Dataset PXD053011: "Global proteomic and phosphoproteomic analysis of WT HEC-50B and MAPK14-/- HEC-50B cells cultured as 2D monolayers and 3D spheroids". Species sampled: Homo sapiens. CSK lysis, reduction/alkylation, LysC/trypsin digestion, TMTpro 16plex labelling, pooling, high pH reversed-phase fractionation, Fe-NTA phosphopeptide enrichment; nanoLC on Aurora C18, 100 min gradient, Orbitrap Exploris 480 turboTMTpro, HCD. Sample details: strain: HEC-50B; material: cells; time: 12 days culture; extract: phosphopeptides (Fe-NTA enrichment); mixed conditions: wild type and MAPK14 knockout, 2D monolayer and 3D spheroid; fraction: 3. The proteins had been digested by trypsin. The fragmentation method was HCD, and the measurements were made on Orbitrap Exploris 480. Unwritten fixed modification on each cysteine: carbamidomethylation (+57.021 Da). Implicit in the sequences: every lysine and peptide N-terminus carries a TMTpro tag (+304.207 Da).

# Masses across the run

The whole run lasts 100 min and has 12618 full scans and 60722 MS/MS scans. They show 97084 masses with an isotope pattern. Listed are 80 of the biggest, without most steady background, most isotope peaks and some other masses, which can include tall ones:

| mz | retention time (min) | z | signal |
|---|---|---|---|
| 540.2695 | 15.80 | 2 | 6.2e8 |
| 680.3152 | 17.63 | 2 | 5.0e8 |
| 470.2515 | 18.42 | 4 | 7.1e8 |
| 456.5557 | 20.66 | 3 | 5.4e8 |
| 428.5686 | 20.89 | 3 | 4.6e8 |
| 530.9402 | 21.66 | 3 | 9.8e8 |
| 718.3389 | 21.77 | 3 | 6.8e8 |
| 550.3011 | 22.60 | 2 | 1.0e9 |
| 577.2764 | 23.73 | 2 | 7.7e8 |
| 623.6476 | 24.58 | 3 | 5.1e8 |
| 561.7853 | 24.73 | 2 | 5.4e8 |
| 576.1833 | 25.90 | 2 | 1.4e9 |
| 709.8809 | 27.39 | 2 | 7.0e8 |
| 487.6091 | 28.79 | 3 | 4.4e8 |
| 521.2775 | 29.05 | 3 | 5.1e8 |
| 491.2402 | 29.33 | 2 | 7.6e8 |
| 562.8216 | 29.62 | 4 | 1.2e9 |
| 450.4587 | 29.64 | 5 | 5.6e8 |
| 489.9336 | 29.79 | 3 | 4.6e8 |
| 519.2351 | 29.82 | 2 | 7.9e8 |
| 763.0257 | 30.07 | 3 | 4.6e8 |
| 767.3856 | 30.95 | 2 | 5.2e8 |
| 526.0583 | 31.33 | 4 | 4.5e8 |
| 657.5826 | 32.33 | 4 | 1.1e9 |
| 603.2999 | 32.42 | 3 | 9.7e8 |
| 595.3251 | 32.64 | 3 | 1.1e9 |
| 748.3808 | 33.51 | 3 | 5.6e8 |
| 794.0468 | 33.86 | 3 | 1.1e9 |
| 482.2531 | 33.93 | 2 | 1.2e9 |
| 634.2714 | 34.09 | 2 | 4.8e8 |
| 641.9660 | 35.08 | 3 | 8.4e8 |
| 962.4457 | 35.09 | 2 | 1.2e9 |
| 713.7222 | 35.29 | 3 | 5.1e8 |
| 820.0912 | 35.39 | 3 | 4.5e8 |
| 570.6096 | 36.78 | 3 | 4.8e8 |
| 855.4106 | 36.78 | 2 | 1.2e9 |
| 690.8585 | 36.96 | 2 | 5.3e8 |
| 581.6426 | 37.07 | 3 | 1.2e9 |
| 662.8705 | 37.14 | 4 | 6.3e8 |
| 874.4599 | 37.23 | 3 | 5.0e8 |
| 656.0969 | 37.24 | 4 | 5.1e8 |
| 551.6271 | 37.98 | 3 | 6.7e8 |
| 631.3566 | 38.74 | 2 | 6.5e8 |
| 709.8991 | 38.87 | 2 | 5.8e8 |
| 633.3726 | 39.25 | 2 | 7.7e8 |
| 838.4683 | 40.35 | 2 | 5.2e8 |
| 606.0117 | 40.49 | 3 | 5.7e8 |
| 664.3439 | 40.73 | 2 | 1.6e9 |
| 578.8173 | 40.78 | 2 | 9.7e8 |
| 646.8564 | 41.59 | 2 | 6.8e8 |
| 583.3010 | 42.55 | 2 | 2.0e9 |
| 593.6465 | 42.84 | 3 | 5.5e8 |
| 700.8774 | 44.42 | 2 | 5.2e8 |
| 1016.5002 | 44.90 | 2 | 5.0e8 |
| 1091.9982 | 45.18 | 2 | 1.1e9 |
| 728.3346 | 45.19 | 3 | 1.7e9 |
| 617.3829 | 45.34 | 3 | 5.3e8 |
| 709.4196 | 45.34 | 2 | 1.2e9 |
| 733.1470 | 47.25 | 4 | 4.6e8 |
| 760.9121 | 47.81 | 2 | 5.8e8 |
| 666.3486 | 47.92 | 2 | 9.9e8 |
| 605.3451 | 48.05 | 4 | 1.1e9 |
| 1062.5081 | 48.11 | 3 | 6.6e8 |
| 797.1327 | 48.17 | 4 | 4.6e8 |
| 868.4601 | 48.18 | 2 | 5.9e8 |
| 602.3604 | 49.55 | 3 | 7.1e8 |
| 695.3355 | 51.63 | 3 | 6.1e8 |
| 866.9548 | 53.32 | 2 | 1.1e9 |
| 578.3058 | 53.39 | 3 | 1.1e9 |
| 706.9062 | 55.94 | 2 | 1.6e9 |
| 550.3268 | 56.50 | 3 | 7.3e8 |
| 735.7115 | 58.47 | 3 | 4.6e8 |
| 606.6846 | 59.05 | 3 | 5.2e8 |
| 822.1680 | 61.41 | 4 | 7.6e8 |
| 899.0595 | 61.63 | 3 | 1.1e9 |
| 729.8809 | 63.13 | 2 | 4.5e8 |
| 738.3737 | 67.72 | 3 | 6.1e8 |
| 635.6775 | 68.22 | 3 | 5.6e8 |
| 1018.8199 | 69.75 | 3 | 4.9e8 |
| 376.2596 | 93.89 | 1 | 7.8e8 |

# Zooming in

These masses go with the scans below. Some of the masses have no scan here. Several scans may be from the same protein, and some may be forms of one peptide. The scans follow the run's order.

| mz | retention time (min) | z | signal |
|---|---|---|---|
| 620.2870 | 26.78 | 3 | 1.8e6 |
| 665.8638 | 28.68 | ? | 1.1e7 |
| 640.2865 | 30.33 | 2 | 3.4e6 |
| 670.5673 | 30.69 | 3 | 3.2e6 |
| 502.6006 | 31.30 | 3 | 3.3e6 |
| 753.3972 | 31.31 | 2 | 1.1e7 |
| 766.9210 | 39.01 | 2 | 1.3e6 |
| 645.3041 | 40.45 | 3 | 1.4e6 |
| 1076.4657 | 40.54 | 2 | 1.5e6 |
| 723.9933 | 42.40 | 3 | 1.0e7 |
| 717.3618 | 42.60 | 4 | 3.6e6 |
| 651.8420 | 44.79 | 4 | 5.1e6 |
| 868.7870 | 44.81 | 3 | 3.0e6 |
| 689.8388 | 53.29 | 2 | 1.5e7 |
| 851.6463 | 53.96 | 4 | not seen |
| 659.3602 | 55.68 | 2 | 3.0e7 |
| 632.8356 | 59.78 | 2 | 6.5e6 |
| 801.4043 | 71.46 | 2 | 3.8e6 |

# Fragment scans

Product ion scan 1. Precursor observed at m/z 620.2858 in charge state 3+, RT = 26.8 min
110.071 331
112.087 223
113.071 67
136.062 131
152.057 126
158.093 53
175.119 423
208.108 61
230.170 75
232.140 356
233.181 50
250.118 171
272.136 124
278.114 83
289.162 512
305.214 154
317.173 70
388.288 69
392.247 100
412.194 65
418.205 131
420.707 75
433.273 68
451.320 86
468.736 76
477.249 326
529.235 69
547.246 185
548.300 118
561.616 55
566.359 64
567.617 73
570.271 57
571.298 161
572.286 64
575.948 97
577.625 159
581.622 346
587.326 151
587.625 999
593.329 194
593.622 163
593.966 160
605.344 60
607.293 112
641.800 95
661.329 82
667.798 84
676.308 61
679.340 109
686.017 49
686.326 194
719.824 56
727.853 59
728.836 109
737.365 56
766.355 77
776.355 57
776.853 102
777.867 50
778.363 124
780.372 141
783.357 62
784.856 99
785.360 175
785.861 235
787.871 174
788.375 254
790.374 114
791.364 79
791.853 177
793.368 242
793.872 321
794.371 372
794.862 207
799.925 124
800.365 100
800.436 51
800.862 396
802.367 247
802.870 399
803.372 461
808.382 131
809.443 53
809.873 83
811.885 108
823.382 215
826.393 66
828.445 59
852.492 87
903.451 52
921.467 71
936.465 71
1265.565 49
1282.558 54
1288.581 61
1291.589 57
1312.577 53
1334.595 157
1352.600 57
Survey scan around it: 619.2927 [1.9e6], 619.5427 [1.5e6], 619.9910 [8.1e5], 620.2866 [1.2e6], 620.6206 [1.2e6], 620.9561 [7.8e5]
Possible peptides:
#1 SSS[Phospho]MELHREENR | 75%
#2 SS[Phospho]SMELHREENR | 20%
These differ only in where the modification sits.
Source protein: DENN domain-containing protein 4C (DENND4C, Q5VZ89)
Peak labels for the first candidate:
mz,ion
110.071,imm H
112.087,imm R-NH3
158.093,y1-NH3
175.119,y1
272.136,y2-NH3
289.162,y2
305.214,intact tag
392.247,b1
412.194,y6-NH3^2
418.205,y3
420.707,y6^2
468.736,y7-NH3^2
477.249,y7^2
529.235,y4-H2O
547.246,y4
548.300,b3-H3PO4
587.625,precursor-H3PO4^3
607.293,y9^2
641.800,y10-H3PO4^2
679.340,b4-H3PO4
686.326,y5-NH3
808.382,b5-H3PO4
823.382,y6-NH3
921.467,b6-H3PO4
936.465,y7-NH3

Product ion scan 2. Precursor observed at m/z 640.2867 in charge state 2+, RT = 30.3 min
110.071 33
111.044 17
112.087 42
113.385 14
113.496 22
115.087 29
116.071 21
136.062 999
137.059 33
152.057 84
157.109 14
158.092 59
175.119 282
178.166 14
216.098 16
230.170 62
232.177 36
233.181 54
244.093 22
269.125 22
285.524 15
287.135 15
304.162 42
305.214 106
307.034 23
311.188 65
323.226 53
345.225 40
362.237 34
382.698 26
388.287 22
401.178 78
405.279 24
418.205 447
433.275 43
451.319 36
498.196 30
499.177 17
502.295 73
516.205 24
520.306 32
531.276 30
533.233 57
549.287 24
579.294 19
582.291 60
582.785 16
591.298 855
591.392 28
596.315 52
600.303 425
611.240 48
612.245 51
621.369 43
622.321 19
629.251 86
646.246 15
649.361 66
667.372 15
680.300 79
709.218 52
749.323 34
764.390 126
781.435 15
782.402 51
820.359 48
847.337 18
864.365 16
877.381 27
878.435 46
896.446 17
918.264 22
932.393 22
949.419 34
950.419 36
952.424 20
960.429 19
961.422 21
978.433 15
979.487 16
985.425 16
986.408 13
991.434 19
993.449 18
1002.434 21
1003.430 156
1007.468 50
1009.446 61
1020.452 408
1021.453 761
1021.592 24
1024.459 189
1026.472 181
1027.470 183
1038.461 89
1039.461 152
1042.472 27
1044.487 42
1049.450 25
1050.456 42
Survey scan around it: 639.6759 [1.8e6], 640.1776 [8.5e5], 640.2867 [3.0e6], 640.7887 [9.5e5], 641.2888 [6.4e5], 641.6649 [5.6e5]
Possible peptides:
#1 GAS[Phospho]FDNER | 99%
Source protein: E3 ubiquitin-protein ligase UBR5 (UBR5, O95071)
Peak labels:
mz,ion
112.087,imm R-NH3
157.109,y1-H2O
158.092,y1-NH3
175.119,y1
287.135,y2-NH3
304.162,y2
305.214,intact tag
362.237,b1
401.178,y3-NH3
405.279,a2
418.205,y3
433.275,b2
502.295,b3-H3PO4
516.205,y4-NH3
533.233,y4
591.298,precursor-H3PO4^2
649.361,b4-H3PO4
680.300,y5
749.323,y6-H3PO4
764.390,b5-H3PO4
820.359,y7-H3PO4
878.435,b6-H3PO4

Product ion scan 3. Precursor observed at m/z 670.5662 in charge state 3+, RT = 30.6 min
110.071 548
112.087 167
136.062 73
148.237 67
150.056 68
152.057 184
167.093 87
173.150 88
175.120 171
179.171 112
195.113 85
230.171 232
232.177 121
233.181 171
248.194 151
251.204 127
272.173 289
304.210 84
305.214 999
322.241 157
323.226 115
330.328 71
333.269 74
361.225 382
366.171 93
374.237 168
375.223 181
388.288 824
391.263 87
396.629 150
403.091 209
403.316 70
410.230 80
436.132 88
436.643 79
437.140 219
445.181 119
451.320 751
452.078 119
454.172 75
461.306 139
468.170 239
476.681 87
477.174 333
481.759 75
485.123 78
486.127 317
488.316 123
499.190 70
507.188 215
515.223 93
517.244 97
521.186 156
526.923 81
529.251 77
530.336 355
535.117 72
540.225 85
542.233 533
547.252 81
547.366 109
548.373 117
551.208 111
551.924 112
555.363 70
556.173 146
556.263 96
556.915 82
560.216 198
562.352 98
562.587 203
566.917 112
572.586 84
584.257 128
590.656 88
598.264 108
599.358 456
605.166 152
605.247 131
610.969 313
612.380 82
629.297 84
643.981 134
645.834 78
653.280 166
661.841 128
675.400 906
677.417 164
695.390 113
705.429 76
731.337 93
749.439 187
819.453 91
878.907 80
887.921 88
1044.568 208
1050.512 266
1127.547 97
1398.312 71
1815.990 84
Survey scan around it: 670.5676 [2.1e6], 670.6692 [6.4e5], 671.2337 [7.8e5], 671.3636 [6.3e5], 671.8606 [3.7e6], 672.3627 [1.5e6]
Possible peptides: not identified

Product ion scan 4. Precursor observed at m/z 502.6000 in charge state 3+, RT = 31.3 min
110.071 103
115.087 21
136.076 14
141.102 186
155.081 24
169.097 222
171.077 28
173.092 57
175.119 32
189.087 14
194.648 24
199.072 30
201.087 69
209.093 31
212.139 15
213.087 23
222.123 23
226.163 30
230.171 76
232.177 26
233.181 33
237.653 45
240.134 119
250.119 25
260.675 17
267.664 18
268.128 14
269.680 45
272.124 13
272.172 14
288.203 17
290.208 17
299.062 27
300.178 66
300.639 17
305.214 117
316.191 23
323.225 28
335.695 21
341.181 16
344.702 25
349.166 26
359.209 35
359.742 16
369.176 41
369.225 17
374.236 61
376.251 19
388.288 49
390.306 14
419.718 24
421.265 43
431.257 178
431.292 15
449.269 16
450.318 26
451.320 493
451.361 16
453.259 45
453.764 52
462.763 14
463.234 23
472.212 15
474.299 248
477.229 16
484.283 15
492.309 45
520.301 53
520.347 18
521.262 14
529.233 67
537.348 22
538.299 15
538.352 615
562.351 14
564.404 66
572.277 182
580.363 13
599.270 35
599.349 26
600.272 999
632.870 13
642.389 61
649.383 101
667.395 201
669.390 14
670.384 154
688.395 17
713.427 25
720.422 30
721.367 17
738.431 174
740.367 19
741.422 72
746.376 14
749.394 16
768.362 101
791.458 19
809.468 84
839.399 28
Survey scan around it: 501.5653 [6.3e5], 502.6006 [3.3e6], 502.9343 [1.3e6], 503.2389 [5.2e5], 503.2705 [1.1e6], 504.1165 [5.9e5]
Possible peptides:
#1 S[Phospho]GAPAAESK | 99%
Source protein: 14 kDa phosphohistidine phosphatase (PHPT1, Q9NRX4)
Peak labels:
mz,ion
141.102,int. AP-CO
169.097,int. AP
173.092,int. AE-CO
201.087,int. AE
226.163,y1^2
240.134,int. APA
260.675,y2-H2O^2
269.680,y2^2
272.124,int. AAE
305.214,intact tag
369.176,int. PAAE
431.257,b2-H3PO4
451.320,y1
453.764,y6^2
472.212,b1
529.233,b2
538.352,y2
572.277,a3
599.349,b4-H3PO4
600.272,b3
649.383,y3-H2O
667.395,y3
670.384,b5-H3PO4
720.422,y4-H2O
738.431,y4
740.367,a5
741.422,b6-H3PO4
768.362,b5
791.458,y5-H2O
809.468,y5
839.399,b6

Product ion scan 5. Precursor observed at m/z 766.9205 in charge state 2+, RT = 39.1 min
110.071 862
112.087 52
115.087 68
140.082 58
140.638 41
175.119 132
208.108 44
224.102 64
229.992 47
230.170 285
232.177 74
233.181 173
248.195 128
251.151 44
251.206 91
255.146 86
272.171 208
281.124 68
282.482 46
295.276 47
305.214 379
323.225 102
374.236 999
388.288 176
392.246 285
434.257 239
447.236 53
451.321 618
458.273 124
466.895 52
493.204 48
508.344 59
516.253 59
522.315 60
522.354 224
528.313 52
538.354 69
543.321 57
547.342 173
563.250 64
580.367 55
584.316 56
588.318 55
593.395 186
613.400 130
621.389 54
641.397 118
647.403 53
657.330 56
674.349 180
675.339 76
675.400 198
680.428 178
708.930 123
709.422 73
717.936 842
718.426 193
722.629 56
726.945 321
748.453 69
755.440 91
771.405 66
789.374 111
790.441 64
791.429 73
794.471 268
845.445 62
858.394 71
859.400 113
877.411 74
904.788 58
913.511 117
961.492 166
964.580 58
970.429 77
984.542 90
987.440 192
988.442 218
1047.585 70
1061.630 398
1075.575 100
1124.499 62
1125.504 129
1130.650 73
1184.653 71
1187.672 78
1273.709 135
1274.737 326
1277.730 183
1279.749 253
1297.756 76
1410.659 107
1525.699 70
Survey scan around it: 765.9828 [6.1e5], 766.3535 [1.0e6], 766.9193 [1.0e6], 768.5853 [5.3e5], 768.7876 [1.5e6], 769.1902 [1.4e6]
Possible peptides:
#1 S[Phospho]PGLNSAAK | 99%
Source protein: B-cell lymphoma/leukemia 11B (BCL11B, Q9C0K0)
Peak labels:
mz,ion
305.214,intact tag
451.321,y1
522.315,y8-H2O^2
522.354,y2
528.313,b3-H3PO4
593.395,y3
641.397,b4-H3PO4
680.428,y4
717.936,precursor-H3PO4^2
755.440,b5-H3PO4
794.471,y5
913.511,b7-H3PO4
964.580,y7
984.542,b8-H3PO4
1061.630,y8

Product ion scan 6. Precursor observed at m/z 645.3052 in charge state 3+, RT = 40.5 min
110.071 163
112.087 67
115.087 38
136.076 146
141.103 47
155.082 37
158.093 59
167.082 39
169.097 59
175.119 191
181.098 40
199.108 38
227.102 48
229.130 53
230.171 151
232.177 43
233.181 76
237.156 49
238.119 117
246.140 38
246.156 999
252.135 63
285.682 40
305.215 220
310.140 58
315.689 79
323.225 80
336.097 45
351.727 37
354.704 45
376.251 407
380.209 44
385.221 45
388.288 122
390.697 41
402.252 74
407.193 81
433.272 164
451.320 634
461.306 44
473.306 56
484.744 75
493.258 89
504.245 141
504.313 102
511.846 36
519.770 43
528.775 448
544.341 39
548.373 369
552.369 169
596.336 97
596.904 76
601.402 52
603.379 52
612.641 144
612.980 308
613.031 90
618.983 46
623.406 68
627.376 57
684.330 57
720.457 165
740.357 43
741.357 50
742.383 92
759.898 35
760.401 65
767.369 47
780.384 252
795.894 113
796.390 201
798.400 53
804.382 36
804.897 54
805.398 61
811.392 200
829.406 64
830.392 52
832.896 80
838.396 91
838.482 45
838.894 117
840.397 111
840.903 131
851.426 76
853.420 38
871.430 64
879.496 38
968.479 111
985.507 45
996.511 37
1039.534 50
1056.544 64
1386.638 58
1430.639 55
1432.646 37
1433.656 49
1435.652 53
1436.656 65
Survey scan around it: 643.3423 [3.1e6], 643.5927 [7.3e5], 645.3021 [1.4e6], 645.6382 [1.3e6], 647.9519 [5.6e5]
Possible peptides:
#1 QYS[Phospho]DAPEEIRDAR | 99%
Source protein: Neuroguidin (NGDN, Q8NEJ9)
Peak labels:
mz,ion
112.087,imm R-NH3
136.076,imm Y
158.093,y1-NH3
175.119,y1
181.098,y3^2
229.130,y2-NH3
246.156,y2
305.215,intact tag
315.689,y5^2
380.209,y6^2
385.221,int. IRD
433.272,b1
484.744,y8-NH3^2
493.258,y8^2
519.770,y9-H2O^2
528.775,y9^2
596.336,b2
612.641,precursor-H3PO4^3
612.980,precursor-H3PO4^3 iso1
740.357,int. PEEIRD
742.383,y6-NH3
780.384,b4-H3PO4
795.894,b11-H3PO4^2
796.390,b11-H3PO4^2 iso1
851.426,b5-H3PO4
871.430,y7-NH3
968.479,y8-NH3
985.507,y8
1056.544,y9

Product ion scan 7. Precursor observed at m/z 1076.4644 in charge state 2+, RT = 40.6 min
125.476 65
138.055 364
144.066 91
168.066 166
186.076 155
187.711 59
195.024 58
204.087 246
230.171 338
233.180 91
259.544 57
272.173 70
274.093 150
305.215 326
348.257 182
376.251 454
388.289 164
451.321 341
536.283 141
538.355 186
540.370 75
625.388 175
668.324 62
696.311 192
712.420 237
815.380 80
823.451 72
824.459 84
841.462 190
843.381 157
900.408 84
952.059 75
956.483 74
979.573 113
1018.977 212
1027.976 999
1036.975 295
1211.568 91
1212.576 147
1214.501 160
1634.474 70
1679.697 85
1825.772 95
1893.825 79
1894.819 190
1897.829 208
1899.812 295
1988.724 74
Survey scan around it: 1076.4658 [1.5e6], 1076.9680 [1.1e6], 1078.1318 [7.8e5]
Possible peptides:
#1 ACCFGS[Phospho]EDESSSK | 99%
Source protein: Inactive serine/threonine-protein kinase TEX14 (TEX14, Q8IWB6)
Peak labels:
mz,ion
305.215,intact tag
348.257,a1
376.251,b1
451.321,y1
536.283,b2
538.355,y2
625.388,y3
668.324,a3
696.311,b3
712.420,y4
823.451,y5-H2O
841.462,y5
843.381,b4
900.408,b5
956.483,y6
1211.568,y9-H3PO4

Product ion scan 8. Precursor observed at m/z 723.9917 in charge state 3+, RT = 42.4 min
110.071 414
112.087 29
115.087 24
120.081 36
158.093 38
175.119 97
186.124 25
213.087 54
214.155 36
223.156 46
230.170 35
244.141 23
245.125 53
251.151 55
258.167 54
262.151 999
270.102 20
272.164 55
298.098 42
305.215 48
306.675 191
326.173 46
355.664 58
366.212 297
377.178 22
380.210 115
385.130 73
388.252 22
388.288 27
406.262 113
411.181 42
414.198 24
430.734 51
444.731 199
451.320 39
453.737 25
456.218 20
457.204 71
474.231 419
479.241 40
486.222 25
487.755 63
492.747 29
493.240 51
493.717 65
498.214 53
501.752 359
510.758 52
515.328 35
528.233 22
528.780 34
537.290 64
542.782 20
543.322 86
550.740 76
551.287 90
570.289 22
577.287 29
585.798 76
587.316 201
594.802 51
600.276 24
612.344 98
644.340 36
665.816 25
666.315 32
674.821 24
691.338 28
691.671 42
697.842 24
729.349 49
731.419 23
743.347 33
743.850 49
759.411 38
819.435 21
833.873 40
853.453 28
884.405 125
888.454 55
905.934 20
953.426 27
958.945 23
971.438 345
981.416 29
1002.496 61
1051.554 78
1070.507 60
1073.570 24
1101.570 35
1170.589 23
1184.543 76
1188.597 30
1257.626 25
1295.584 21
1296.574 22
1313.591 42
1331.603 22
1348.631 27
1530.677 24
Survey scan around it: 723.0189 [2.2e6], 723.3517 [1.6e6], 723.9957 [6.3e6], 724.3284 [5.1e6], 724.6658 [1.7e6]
Possible peptides:
#1 THS[Phospho]FENVSCHLPDSR | 90%
Source protein: DENN domain-containing protein 4C (DENND4C, Q5VZ89)
Peak labels:
mz,ion
110.071,imm H
112.087,imm R-NH3
120.081,imm F
158.093,y1-NH3
175.119,y1
213.087,int. PD
223.156,int. HL-CO
244.141,y2-H2O
245.125,y2-NH3
251.151,int. HL
262.151,y2
270.102,int. CH-CO
272.164,b2^2
298.098,int. CH
305.215,intact tag
306.675,b3-H3PO4^2
326.173,int. LPD
355.664,b3^2
377.178,y3
380.210,b4-H3PO4^2
385.130,int. SCH
406.262,b1
411.181,int. CHL
444.731,b5-H3PO4^2
456.218,y4-H2O
457.204,y4-NH3
474.231,y4
486.222,y8^2
493.717,b5^2
498.214,int. SCHL
501.752,b6-H3PO4^2
515.328,a2
543.322,b2
550.740,b6^2
551.287,b7-H3PO4^2
570.289,y5-NH3
587.316,y5
594.802,b8-H3PO4^2
600.276,b7^2
612.344,b3-H3PO4
674.821,b9-H3PO4^2
691.338,precursor-H3PO4^3
691.671,precursor-H3PO4^3 iso1
743.347,b10-H3PO4^2
743.850,b10-H3PO4^2 iso1
759.411,b4-H3PO4
833.873,y14-H3PO4^2
884.405,y7
888.454,b5-H3PO4
905.934,b13-H3PO4^2
953.426,y8-H2O
971.438,y8
1002.496,b6-H3PO4
1070.507,y9
1101.570,b7-H3PO4
1184.543,y10
1188.597,b8-H3PO4
1295.584,y11-H2O
1296.574,y11-NH3
1313.591,y11
1348.631,b9-H3PO4

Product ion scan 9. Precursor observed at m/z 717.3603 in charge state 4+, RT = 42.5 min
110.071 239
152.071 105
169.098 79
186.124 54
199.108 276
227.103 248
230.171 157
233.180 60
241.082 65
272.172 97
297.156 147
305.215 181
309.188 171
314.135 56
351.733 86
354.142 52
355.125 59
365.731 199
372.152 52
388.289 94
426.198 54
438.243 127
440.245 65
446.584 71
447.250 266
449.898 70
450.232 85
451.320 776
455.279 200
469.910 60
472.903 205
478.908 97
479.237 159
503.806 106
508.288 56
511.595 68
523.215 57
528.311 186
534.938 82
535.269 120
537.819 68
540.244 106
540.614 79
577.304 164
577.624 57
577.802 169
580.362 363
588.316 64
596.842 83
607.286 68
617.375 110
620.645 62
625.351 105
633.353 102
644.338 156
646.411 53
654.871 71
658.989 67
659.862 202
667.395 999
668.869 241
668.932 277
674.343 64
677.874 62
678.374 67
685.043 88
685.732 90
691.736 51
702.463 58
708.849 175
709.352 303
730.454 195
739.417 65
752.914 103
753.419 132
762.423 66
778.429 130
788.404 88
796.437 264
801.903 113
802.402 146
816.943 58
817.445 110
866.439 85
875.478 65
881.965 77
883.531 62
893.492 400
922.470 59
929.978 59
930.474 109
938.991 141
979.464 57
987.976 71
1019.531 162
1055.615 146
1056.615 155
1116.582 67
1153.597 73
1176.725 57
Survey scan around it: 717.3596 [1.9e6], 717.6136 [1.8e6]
Possible peptides:
#1 RSS[Phospho]LPLDHGSPAQENPESEK | 75%
#2 RS[Phospho]SLPLDHGSPAQENPESEK | 25%
These differ only in where the modification sits.
Source protein: DENN domain-containing protein 4C (DENND4C, Q5VZ89)
Peak labels for the first candidate:
mz,ion
110.071,imm H
169.098,int. PA
199.108,int. PE-CO
227.103,int. PE
297.156,int. PAQ
305.215,intact tag
309.188,b3-H3PO4^2
314.135,int. PES
354.142,int. QEN-H2O
365.731,b4-H3PO4^2
372.152,int. QEN
426.198,int. PAQE
438.243,y5-H2O^2
447.250,y5^2
449.898,b9^3
450.232,b9^3 iso1
451.320,y1
478.908,b10^3
528.311,b7-H3PO4^2
534.938,b12^3
535.269,b12^3 iso1
540.244,int. PAQEN
577.304,b7^2
577.624,b13^3
577.802,b7^2 iso1
580.362,y2
596.842,b8-H3PO4^2
607.286,int. PLDHGS
617.375,b3-H3PO4
620.645,b14^3
625.351,b9-H3PO4^2
667.395,y3
668.869,b10-H3PO4^2
674.343,b9^2
708.849,b10-H2O^2
709.352,b10-NH3^2
730.454,b4-H3PO4
752.914,b12-H3PO4^2
753.419,b12-H3PO4^2 iso1
778.429,y4-H2O
796.437,y4
801.903,b12^2
802.402,b12^2 iso1
816.943,b13-H3PO4^2
817.445,b13-H3PO4^2 iso1
875.478,y5-H2O
893.492,y5
1055.615,b7-H3PO4
1056.615,b7-H3PO4 iso1
1153.597,b7

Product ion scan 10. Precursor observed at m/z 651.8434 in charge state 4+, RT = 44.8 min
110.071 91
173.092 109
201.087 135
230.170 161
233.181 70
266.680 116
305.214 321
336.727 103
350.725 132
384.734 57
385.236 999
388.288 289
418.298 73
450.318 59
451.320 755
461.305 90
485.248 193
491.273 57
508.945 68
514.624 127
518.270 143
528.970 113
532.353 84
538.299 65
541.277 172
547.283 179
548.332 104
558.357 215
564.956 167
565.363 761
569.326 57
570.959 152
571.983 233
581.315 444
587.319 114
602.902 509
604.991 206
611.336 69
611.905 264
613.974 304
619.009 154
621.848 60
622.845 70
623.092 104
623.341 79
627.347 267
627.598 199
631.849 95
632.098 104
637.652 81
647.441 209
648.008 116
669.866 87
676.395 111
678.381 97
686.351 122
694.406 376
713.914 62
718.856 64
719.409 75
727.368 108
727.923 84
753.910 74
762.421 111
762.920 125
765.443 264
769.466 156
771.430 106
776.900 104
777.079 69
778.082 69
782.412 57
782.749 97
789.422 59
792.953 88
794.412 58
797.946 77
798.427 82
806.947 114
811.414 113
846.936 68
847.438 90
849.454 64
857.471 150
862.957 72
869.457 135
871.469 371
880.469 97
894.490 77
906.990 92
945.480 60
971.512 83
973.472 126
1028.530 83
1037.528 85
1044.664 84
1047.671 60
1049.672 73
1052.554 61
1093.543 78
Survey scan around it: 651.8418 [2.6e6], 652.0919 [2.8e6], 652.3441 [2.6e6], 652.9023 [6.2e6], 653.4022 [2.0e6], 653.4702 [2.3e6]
Possible peptides:
#1 ARPAS[Phospho]PDRFAVSAEAENK | 99%
Source protein: Protein KHNYN (KHNYN, O15037)
Peak labels:
mz,ion
173.092,int. AE-CO
201.087,int. AE
266.680,b2^2
305.214,intact tag
350.725,b4^2
385.236,b5-H3PO4^2
451.320,y1
485.248,b10^3
491.273,b7-H3PO4^2
518.270,b11^3
532.353,b2
547.283,b12^3
548.332,y2-NH3
565.363,y2
569.326,b8-H3PO4^2
570.959,b13^3
613.974,b14^3
627.347,precursor-H3PO4^4
627.598,precursor-H3PO4^4 iso1
637.652,b15^3
676.395,y3-H2O
678.381,b10-H3PO4^2
694.406,y3
718.856,b10-NH3^2
727.368,b10^2
765.443,y4
769.466,b5-H3PO4
771.430,b12-H3PO4^2
776.900,b11^2
806.947,b13-H3PO4^2
811.414,b12-H2O^2
846.936,b13-H2O^2
847.438,b13-H2O^2 iso1
869.457,y13^2
871.469,b14-H3PO4^2
894.490,y5
906.990,b15-H3PO4^2
971.512,b16-H3PO4^2
1028.530,b17-H3PO4^2
1052.554,y7

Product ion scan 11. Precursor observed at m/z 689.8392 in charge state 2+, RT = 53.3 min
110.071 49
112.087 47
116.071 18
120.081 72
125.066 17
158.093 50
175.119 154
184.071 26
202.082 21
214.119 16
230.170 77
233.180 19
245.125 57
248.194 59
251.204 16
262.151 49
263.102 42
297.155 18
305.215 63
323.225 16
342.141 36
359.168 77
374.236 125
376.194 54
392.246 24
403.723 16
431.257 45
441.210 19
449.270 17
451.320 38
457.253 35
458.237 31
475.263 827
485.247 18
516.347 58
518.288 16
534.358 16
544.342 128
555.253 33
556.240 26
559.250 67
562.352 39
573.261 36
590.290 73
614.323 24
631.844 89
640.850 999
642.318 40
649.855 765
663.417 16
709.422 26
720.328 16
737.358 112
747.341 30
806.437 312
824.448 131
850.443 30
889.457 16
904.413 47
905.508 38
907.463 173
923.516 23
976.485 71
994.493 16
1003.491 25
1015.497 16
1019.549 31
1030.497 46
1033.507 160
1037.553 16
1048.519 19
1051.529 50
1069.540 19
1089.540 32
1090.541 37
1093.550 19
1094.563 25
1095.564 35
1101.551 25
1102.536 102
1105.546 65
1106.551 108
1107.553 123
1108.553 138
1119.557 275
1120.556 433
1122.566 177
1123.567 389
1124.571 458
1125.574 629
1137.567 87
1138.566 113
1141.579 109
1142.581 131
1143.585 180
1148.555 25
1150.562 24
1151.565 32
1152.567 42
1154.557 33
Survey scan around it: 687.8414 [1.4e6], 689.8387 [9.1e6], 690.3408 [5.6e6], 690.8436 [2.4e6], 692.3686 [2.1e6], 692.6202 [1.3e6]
Possible peptides:
#1 S[Phospho]GIFDVNSR | 99%
Source protein: DENN domain-containing protein 4C (DENND4C, Q5VZ89)
Peak labels:
mz,ion
112.087,imm R-NH3
120.081,imm F
158.093,y1-NH3
175.119,y1
245.125,y2-NH3
262.151,y2
305.215,intact tag
359.168,y3-NH3
376.194,y3
431.257,b2-H3PO4
457.253,y4-H2O
458.237,y4-NH3
475.263,y4
544.342,b3-H3PO4
573.261,y5-NH3
590.290,y5
614.323,a3
640.850,precursor-H3PO4^2
642.318,b3
720.328,y6-NH3
737.358,y6
806.437,b5-H3PO4
850.443,y7
889.457,y8-H2O
904.413,b5
905.508,b6-H3PO4
907.463,y8
1003.491,b6
1019.549,b7-H3PO4

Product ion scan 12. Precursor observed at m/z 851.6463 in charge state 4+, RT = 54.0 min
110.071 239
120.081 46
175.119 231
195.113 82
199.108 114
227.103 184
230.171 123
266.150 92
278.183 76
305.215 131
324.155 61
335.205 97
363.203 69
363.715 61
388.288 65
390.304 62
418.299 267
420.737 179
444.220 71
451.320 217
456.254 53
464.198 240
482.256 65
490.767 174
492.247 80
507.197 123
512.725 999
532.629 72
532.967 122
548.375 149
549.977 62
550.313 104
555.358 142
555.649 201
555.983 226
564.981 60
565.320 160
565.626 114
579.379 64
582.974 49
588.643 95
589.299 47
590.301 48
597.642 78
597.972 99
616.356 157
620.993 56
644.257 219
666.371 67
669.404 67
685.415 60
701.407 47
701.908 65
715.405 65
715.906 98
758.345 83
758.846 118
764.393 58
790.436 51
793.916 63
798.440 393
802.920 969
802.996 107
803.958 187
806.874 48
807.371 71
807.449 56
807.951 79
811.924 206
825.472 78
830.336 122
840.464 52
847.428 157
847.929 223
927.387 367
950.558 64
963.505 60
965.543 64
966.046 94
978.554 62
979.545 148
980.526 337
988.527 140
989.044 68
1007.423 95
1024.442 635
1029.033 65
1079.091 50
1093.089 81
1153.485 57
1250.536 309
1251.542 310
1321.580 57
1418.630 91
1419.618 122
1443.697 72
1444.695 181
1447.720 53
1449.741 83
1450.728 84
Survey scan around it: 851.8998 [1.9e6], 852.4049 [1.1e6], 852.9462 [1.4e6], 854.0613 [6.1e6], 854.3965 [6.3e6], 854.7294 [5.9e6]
Possible peptides:
#1 LHNGNAS[Phospho]PPRVPS[Phospho]PPPAPEPPWHCGDR | 99%
Source protein: Protein KHNYN (KHNYN, O15037)
Peak labels:
mz,ion
110.071,imm H
175.119,y1
195.113,int. PP
199.108,int. PE-CO
227.103,int. PE
266.150,int. PPA
278.183,b2^2
305.215,intact tag
324.155,int. PEP
335.205,b3^2
363.203,int. PPPA
363.715,b4^2
390.304,a1
418.299,b1
420.737,b5^2
456.254,b6^2
464.198,y7^2
490.767,b7-H3PO4^2
492.247,int. PPAPE
507.197,y4
512.725,y8^2
555.358,b2
589.299,int. PPPAPE
644.257,y5
669.404,b3
715.405,b11-H3PO4^2
715.906,b11-H3PO4^2 iso1
758.345,y13^2
758.846,y13^2 iso1
764.393,b11^2
806.874,y14^2
807.371,y14^2 iso1
830.336,y6
840.464,b5
847.428,b13-H3PO4^2
847.929,b13-H3PO4^2 iso1
927.387,y7
980.526,b7-H3PO4
1007.423,y8-NH3
1024.442,y8
1153.485,y9
1250.536,y10
1251.542,y10 iso1
1321.580,y11
1418.630,y12

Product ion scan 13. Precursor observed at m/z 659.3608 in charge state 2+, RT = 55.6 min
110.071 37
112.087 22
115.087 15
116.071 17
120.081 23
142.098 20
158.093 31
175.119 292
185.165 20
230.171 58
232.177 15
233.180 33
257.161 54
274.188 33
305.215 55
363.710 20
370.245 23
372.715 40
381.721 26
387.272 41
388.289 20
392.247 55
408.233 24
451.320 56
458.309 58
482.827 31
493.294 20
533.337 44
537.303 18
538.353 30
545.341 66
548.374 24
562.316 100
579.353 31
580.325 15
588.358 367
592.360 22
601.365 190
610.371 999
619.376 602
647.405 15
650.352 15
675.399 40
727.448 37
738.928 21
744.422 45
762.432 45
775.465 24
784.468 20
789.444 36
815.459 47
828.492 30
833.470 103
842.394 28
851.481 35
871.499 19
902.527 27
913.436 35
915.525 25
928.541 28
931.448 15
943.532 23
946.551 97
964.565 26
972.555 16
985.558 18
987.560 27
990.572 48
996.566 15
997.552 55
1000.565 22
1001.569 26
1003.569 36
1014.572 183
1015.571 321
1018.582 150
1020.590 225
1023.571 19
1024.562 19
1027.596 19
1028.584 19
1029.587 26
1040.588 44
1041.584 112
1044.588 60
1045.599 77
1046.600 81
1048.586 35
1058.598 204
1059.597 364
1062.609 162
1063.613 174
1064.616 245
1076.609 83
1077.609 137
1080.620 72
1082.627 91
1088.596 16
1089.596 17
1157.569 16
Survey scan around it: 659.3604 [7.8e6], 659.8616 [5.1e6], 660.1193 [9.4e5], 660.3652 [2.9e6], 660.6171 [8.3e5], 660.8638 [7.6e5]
Possible peptides:
#1 STS[Phospho]LSALVR | 95%
Source protein: DENN domain-containing protein 4C (DENND4C, Q5VZ89)
Peak labels:
mz,ion
112.087,imm R-NH3
158.093,y1-NH3
175.119,y1
257.161,y2-NH3
274.188,y2
305.215,intact tag
370.245,y3-NH3
387.272,y3
392.247,b1
458.309,y4
493.294,b2
545.341,y5
562.316,b3-H3PO4
610.371,precursor-H3PO4^2
650.352,precursor-H2O^2
675.399,b4-H3PO4
727.448,y7-H3PO4
762.432,b5-H3PO4
828.492,y8-H3PO4
833.470,b6-H3PO4
842.394,b5-H2O
913.436,b6-H2O
931.448,b6
946.551,b7-H3PO4

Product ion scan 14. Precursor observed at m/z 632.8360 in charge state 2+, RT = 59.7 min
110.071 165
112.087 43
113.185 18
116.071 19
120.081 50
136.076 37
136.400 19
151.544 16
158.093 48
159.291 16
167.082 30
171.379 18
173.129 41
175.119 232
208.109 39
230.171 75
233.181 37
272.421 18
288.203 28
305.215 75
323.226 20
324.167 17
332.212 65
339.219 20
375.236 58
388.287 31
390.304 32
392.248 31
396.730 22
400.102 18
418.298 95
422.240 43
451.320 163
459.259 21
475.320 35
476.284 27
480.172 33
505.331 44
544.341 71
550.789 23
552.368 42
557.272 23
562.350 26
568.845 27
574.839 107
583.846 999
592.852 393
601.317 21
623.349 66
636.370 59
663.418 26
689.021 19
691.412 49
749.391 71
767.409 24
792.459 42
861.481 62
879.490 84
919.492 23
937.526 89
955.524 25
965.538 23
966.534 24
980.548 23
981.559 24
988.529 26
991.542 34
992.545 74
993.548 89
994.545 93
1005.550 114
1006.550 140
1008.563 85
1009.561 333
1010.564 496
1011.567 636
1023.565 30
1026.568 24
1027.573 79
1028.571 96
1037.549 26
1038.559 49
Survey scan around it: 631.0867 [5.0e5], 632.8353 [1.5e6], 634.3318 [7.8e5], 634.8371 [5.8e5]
Possible peptides:
#1 LGS[Phospho]FTSIR | 99%
Source protein: Inactive serine/threonine-protein kinase TEX14 (TEX14, Q8IWB6)
Peak labels:
mz,ion
112.087,imm R-NH3
120.081,imm F
158.093,y1-NH3
175.119,y1
288.203,y2
305.215,intact tag
375.236,y3
390.304,a1
418.298,b1
459.259,y4-NH3
475.320,b2
476.284,y4
544.341,b3-H3PO4
583.846,precursor-H3PO4^2
623.349,y5
691.412,b4-H3PO4
749.391,y7-H3PO4
792.459,b5-H3PO4
879.490,b6-H3PO4

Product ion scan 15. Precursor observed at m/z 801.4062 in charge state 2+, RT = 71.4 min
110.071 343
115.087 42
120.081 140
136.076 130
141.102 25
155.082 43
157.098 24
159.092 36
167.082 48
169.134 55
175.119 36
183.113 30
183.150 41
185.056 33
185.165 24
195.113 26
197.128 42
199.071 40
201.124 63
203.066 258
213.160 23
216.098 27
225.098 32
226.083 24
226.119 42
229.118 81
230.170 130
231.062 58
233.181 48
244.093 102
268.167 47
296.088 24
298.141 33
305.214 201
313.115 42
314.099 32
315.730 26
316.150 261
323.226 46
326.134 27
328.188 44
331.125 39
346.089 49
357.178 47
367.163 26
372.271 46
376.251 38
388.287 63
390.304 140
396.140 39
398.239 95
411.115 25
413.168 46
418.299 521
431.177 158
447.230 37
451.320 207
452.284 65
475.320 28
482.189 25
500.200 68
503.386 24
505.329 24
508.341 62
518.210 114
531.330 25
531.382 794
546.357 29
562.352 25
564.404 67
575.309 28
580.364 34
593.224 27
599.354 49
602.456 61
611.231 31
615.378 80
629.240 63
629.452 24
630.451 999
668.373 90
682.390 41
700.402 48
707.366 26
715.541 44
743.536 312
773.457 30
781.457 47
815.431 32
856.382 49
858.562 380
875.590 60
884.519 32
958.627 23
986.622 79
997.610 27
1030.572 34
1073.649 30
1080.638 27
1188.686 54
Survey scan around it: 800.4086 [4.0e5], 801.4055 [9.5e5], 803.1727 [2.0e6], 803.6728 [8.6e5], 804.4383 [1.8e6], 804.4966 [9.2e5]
Possible peptides:
#1 IIVLDQSDLS[Phospho]D | 99%
Source protein: Inactive serine/threonine-protein kinase TEX14 (TEX14, Q8IWB6)
Peak labels:
mz,ion
185.165,int. IV-CO
201.124,int. LD-CO
203.066,y2-H3PO4
213.160,int. IV
216.098,int. QS
229.118,int. LD
244.093,int. DQ
305.214,intact tag
313.115,int. DQS-H2O
316.150,y3-H3PO4
328.188,int. VLD
331.125,int. DQS
357.178,int. LDQ
390.304,a1
418.299,b1
431.177,y4-H3PO4
503.386,a2
518.210,y5-H3PO4
531.382,b2
602.456,a3
630.451,b3
715.541,a4
743.536,b4
858.562,b5
958.627,a6
986.622,b6
1073.649,b7
1188.686,b8

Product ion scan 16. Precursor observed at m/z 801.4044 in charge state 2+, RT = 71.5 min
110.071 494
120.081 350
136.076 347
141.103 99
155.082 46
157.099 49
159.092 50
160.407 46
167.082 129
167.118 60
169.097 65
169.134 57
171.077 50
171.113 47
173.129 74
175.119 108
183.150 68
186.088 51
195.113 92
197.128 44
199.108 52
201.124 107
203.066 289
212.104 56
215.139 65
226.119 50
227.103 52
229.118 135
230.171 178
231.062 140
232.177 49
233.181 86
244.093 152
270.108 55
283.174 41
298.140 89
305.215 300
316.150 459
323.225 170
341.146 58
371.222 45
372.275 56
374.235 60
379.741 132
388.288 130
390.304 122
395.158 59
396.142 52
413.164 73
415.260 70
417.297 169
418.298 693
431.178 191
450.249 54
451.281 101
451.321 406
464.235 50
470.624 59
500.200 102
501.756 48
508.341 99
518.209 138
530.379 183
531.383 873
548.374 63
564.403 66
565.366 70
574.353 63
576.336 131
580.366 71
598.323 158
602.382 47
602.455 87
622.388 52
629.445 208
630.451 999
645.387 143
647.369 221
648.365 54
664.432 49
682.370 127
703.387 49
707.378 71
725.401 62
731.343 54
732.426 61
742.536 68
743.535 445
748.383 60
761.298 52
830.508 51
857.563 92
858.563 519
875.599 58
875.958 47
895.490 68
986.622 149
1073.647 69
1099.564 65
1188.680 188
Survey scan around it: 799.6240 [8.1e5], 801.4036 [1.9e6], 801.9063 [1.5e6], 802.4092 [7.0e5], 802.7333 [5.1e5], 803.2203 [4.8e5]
The same precursor as scan 15 and at about the same time. Shared peaks include that scan's b1, b2, b3, b4, b5, b6, b7 and b8.
Possible peptides:
#1 IIVLDQSDLS[Phospho]D | 99%
Source protein: Inactive serine/threonine-protein kinase TEX14 (TEX14, Q8IWB6)
Peak labels:
mz,ion
203.066,y2-H3PO4
305.215,intact tag
316.150,y3-H3PO4
390.304,a1
418.298,b1
431.178,y4-H3PO4
518.209,y5-H3PO4
531.383,b2
602.455,a3
630.451,b3
743.535,b4
761.298,y7-H3PO4
858.563,b5
986.622,b6
1073.647,b7
1188.680,b8

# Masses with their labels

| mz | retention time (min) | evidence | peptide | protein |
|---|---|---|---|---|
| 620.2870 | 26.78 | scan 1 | SSS[Phospho]MELHREENR (site uncertain) | DENND4C |
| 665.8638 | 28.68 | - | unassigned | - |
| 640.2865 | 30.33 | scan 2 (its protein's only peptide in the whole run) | GAS[Phospho]FDNER | UBR5 (rests on one peptide) |
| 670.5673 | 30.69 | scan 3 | unassigned | - |
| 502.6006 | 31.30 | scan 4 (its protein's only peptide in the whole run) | S[Phospho]GAPAAESK | PHPT1 (rests on one peptide) |
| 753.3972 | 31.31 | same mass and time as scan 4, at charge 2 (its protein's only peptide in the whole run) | S[Phospho]GAPAAESK | PHPT1 (rests on one peptide) |
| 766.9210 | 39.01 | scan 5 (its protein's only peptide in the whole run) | S[Phospho]PGLNSAAK | BCL11B (rests on one peptide) |
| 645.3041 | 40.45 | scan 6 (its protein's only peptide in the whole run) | QYS[Phospho]DAPEEIRDAR | NGDN (rests on one peptide) |
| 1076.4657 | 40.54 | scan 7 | ACCFGS[Phospho]EDESSSK | TEX14 |
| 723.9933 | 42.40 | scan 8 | THS[Phospho]FENVSCHLPDSR | DENND4C |
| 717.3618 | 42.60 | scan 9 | RSS[Phospho]LPLDHGSPAQENPESEK (site uncertain) | DENND4C |
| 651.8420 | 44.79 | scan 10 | ARPAS[Phospho]PDRFAVSAEAENK | KHNYN |
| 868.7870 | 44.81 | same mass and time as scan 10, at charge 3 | ARPAS[Phospho]PDRFAVSAEAENK | KHNYN |
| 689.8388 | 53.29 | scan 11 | S[Phospho]GIFDVNSR | DENND4C |
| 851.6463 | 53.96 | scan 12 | LHNGNAS[Phospho]PPRVPS[Phospho]PPPAPEPPWHCGDR | KHNYN |
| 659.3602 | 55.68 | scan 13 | STS[Phospho]LSALVR | DENND4C |
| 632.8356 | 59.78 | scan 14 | LGS[Phospho]FTSIR | TEX14 |
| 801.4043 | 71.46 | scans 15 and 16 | IIVLDQSDLS[Phospho]D | TEX14 |

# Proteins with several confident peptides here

- Scans 1, 8, 9, 11 and 13: 5 peptides of DENN domain-containing protein 4C (DENND4C, Q5VZ89). These scans cover residues 989-997, 1097-1111, 1250-1261, 1276-1295 and 1323-1331 of its 1909 residues.
- Scans 7, 14, 15 and 16: 3 peptides of Inactive serine/threonine-protein kinase TEX14 (TEX14, Q8IWB6). These scans cover residues 677-689, 1025-1032 and 1487-1497 of its 1497 residues.
- Scans 10 and 12: 2 peptides of Protein KHNYN (KHNYN, O15037). These scans cover residues 6-23 and 347-373 of its 678 residues.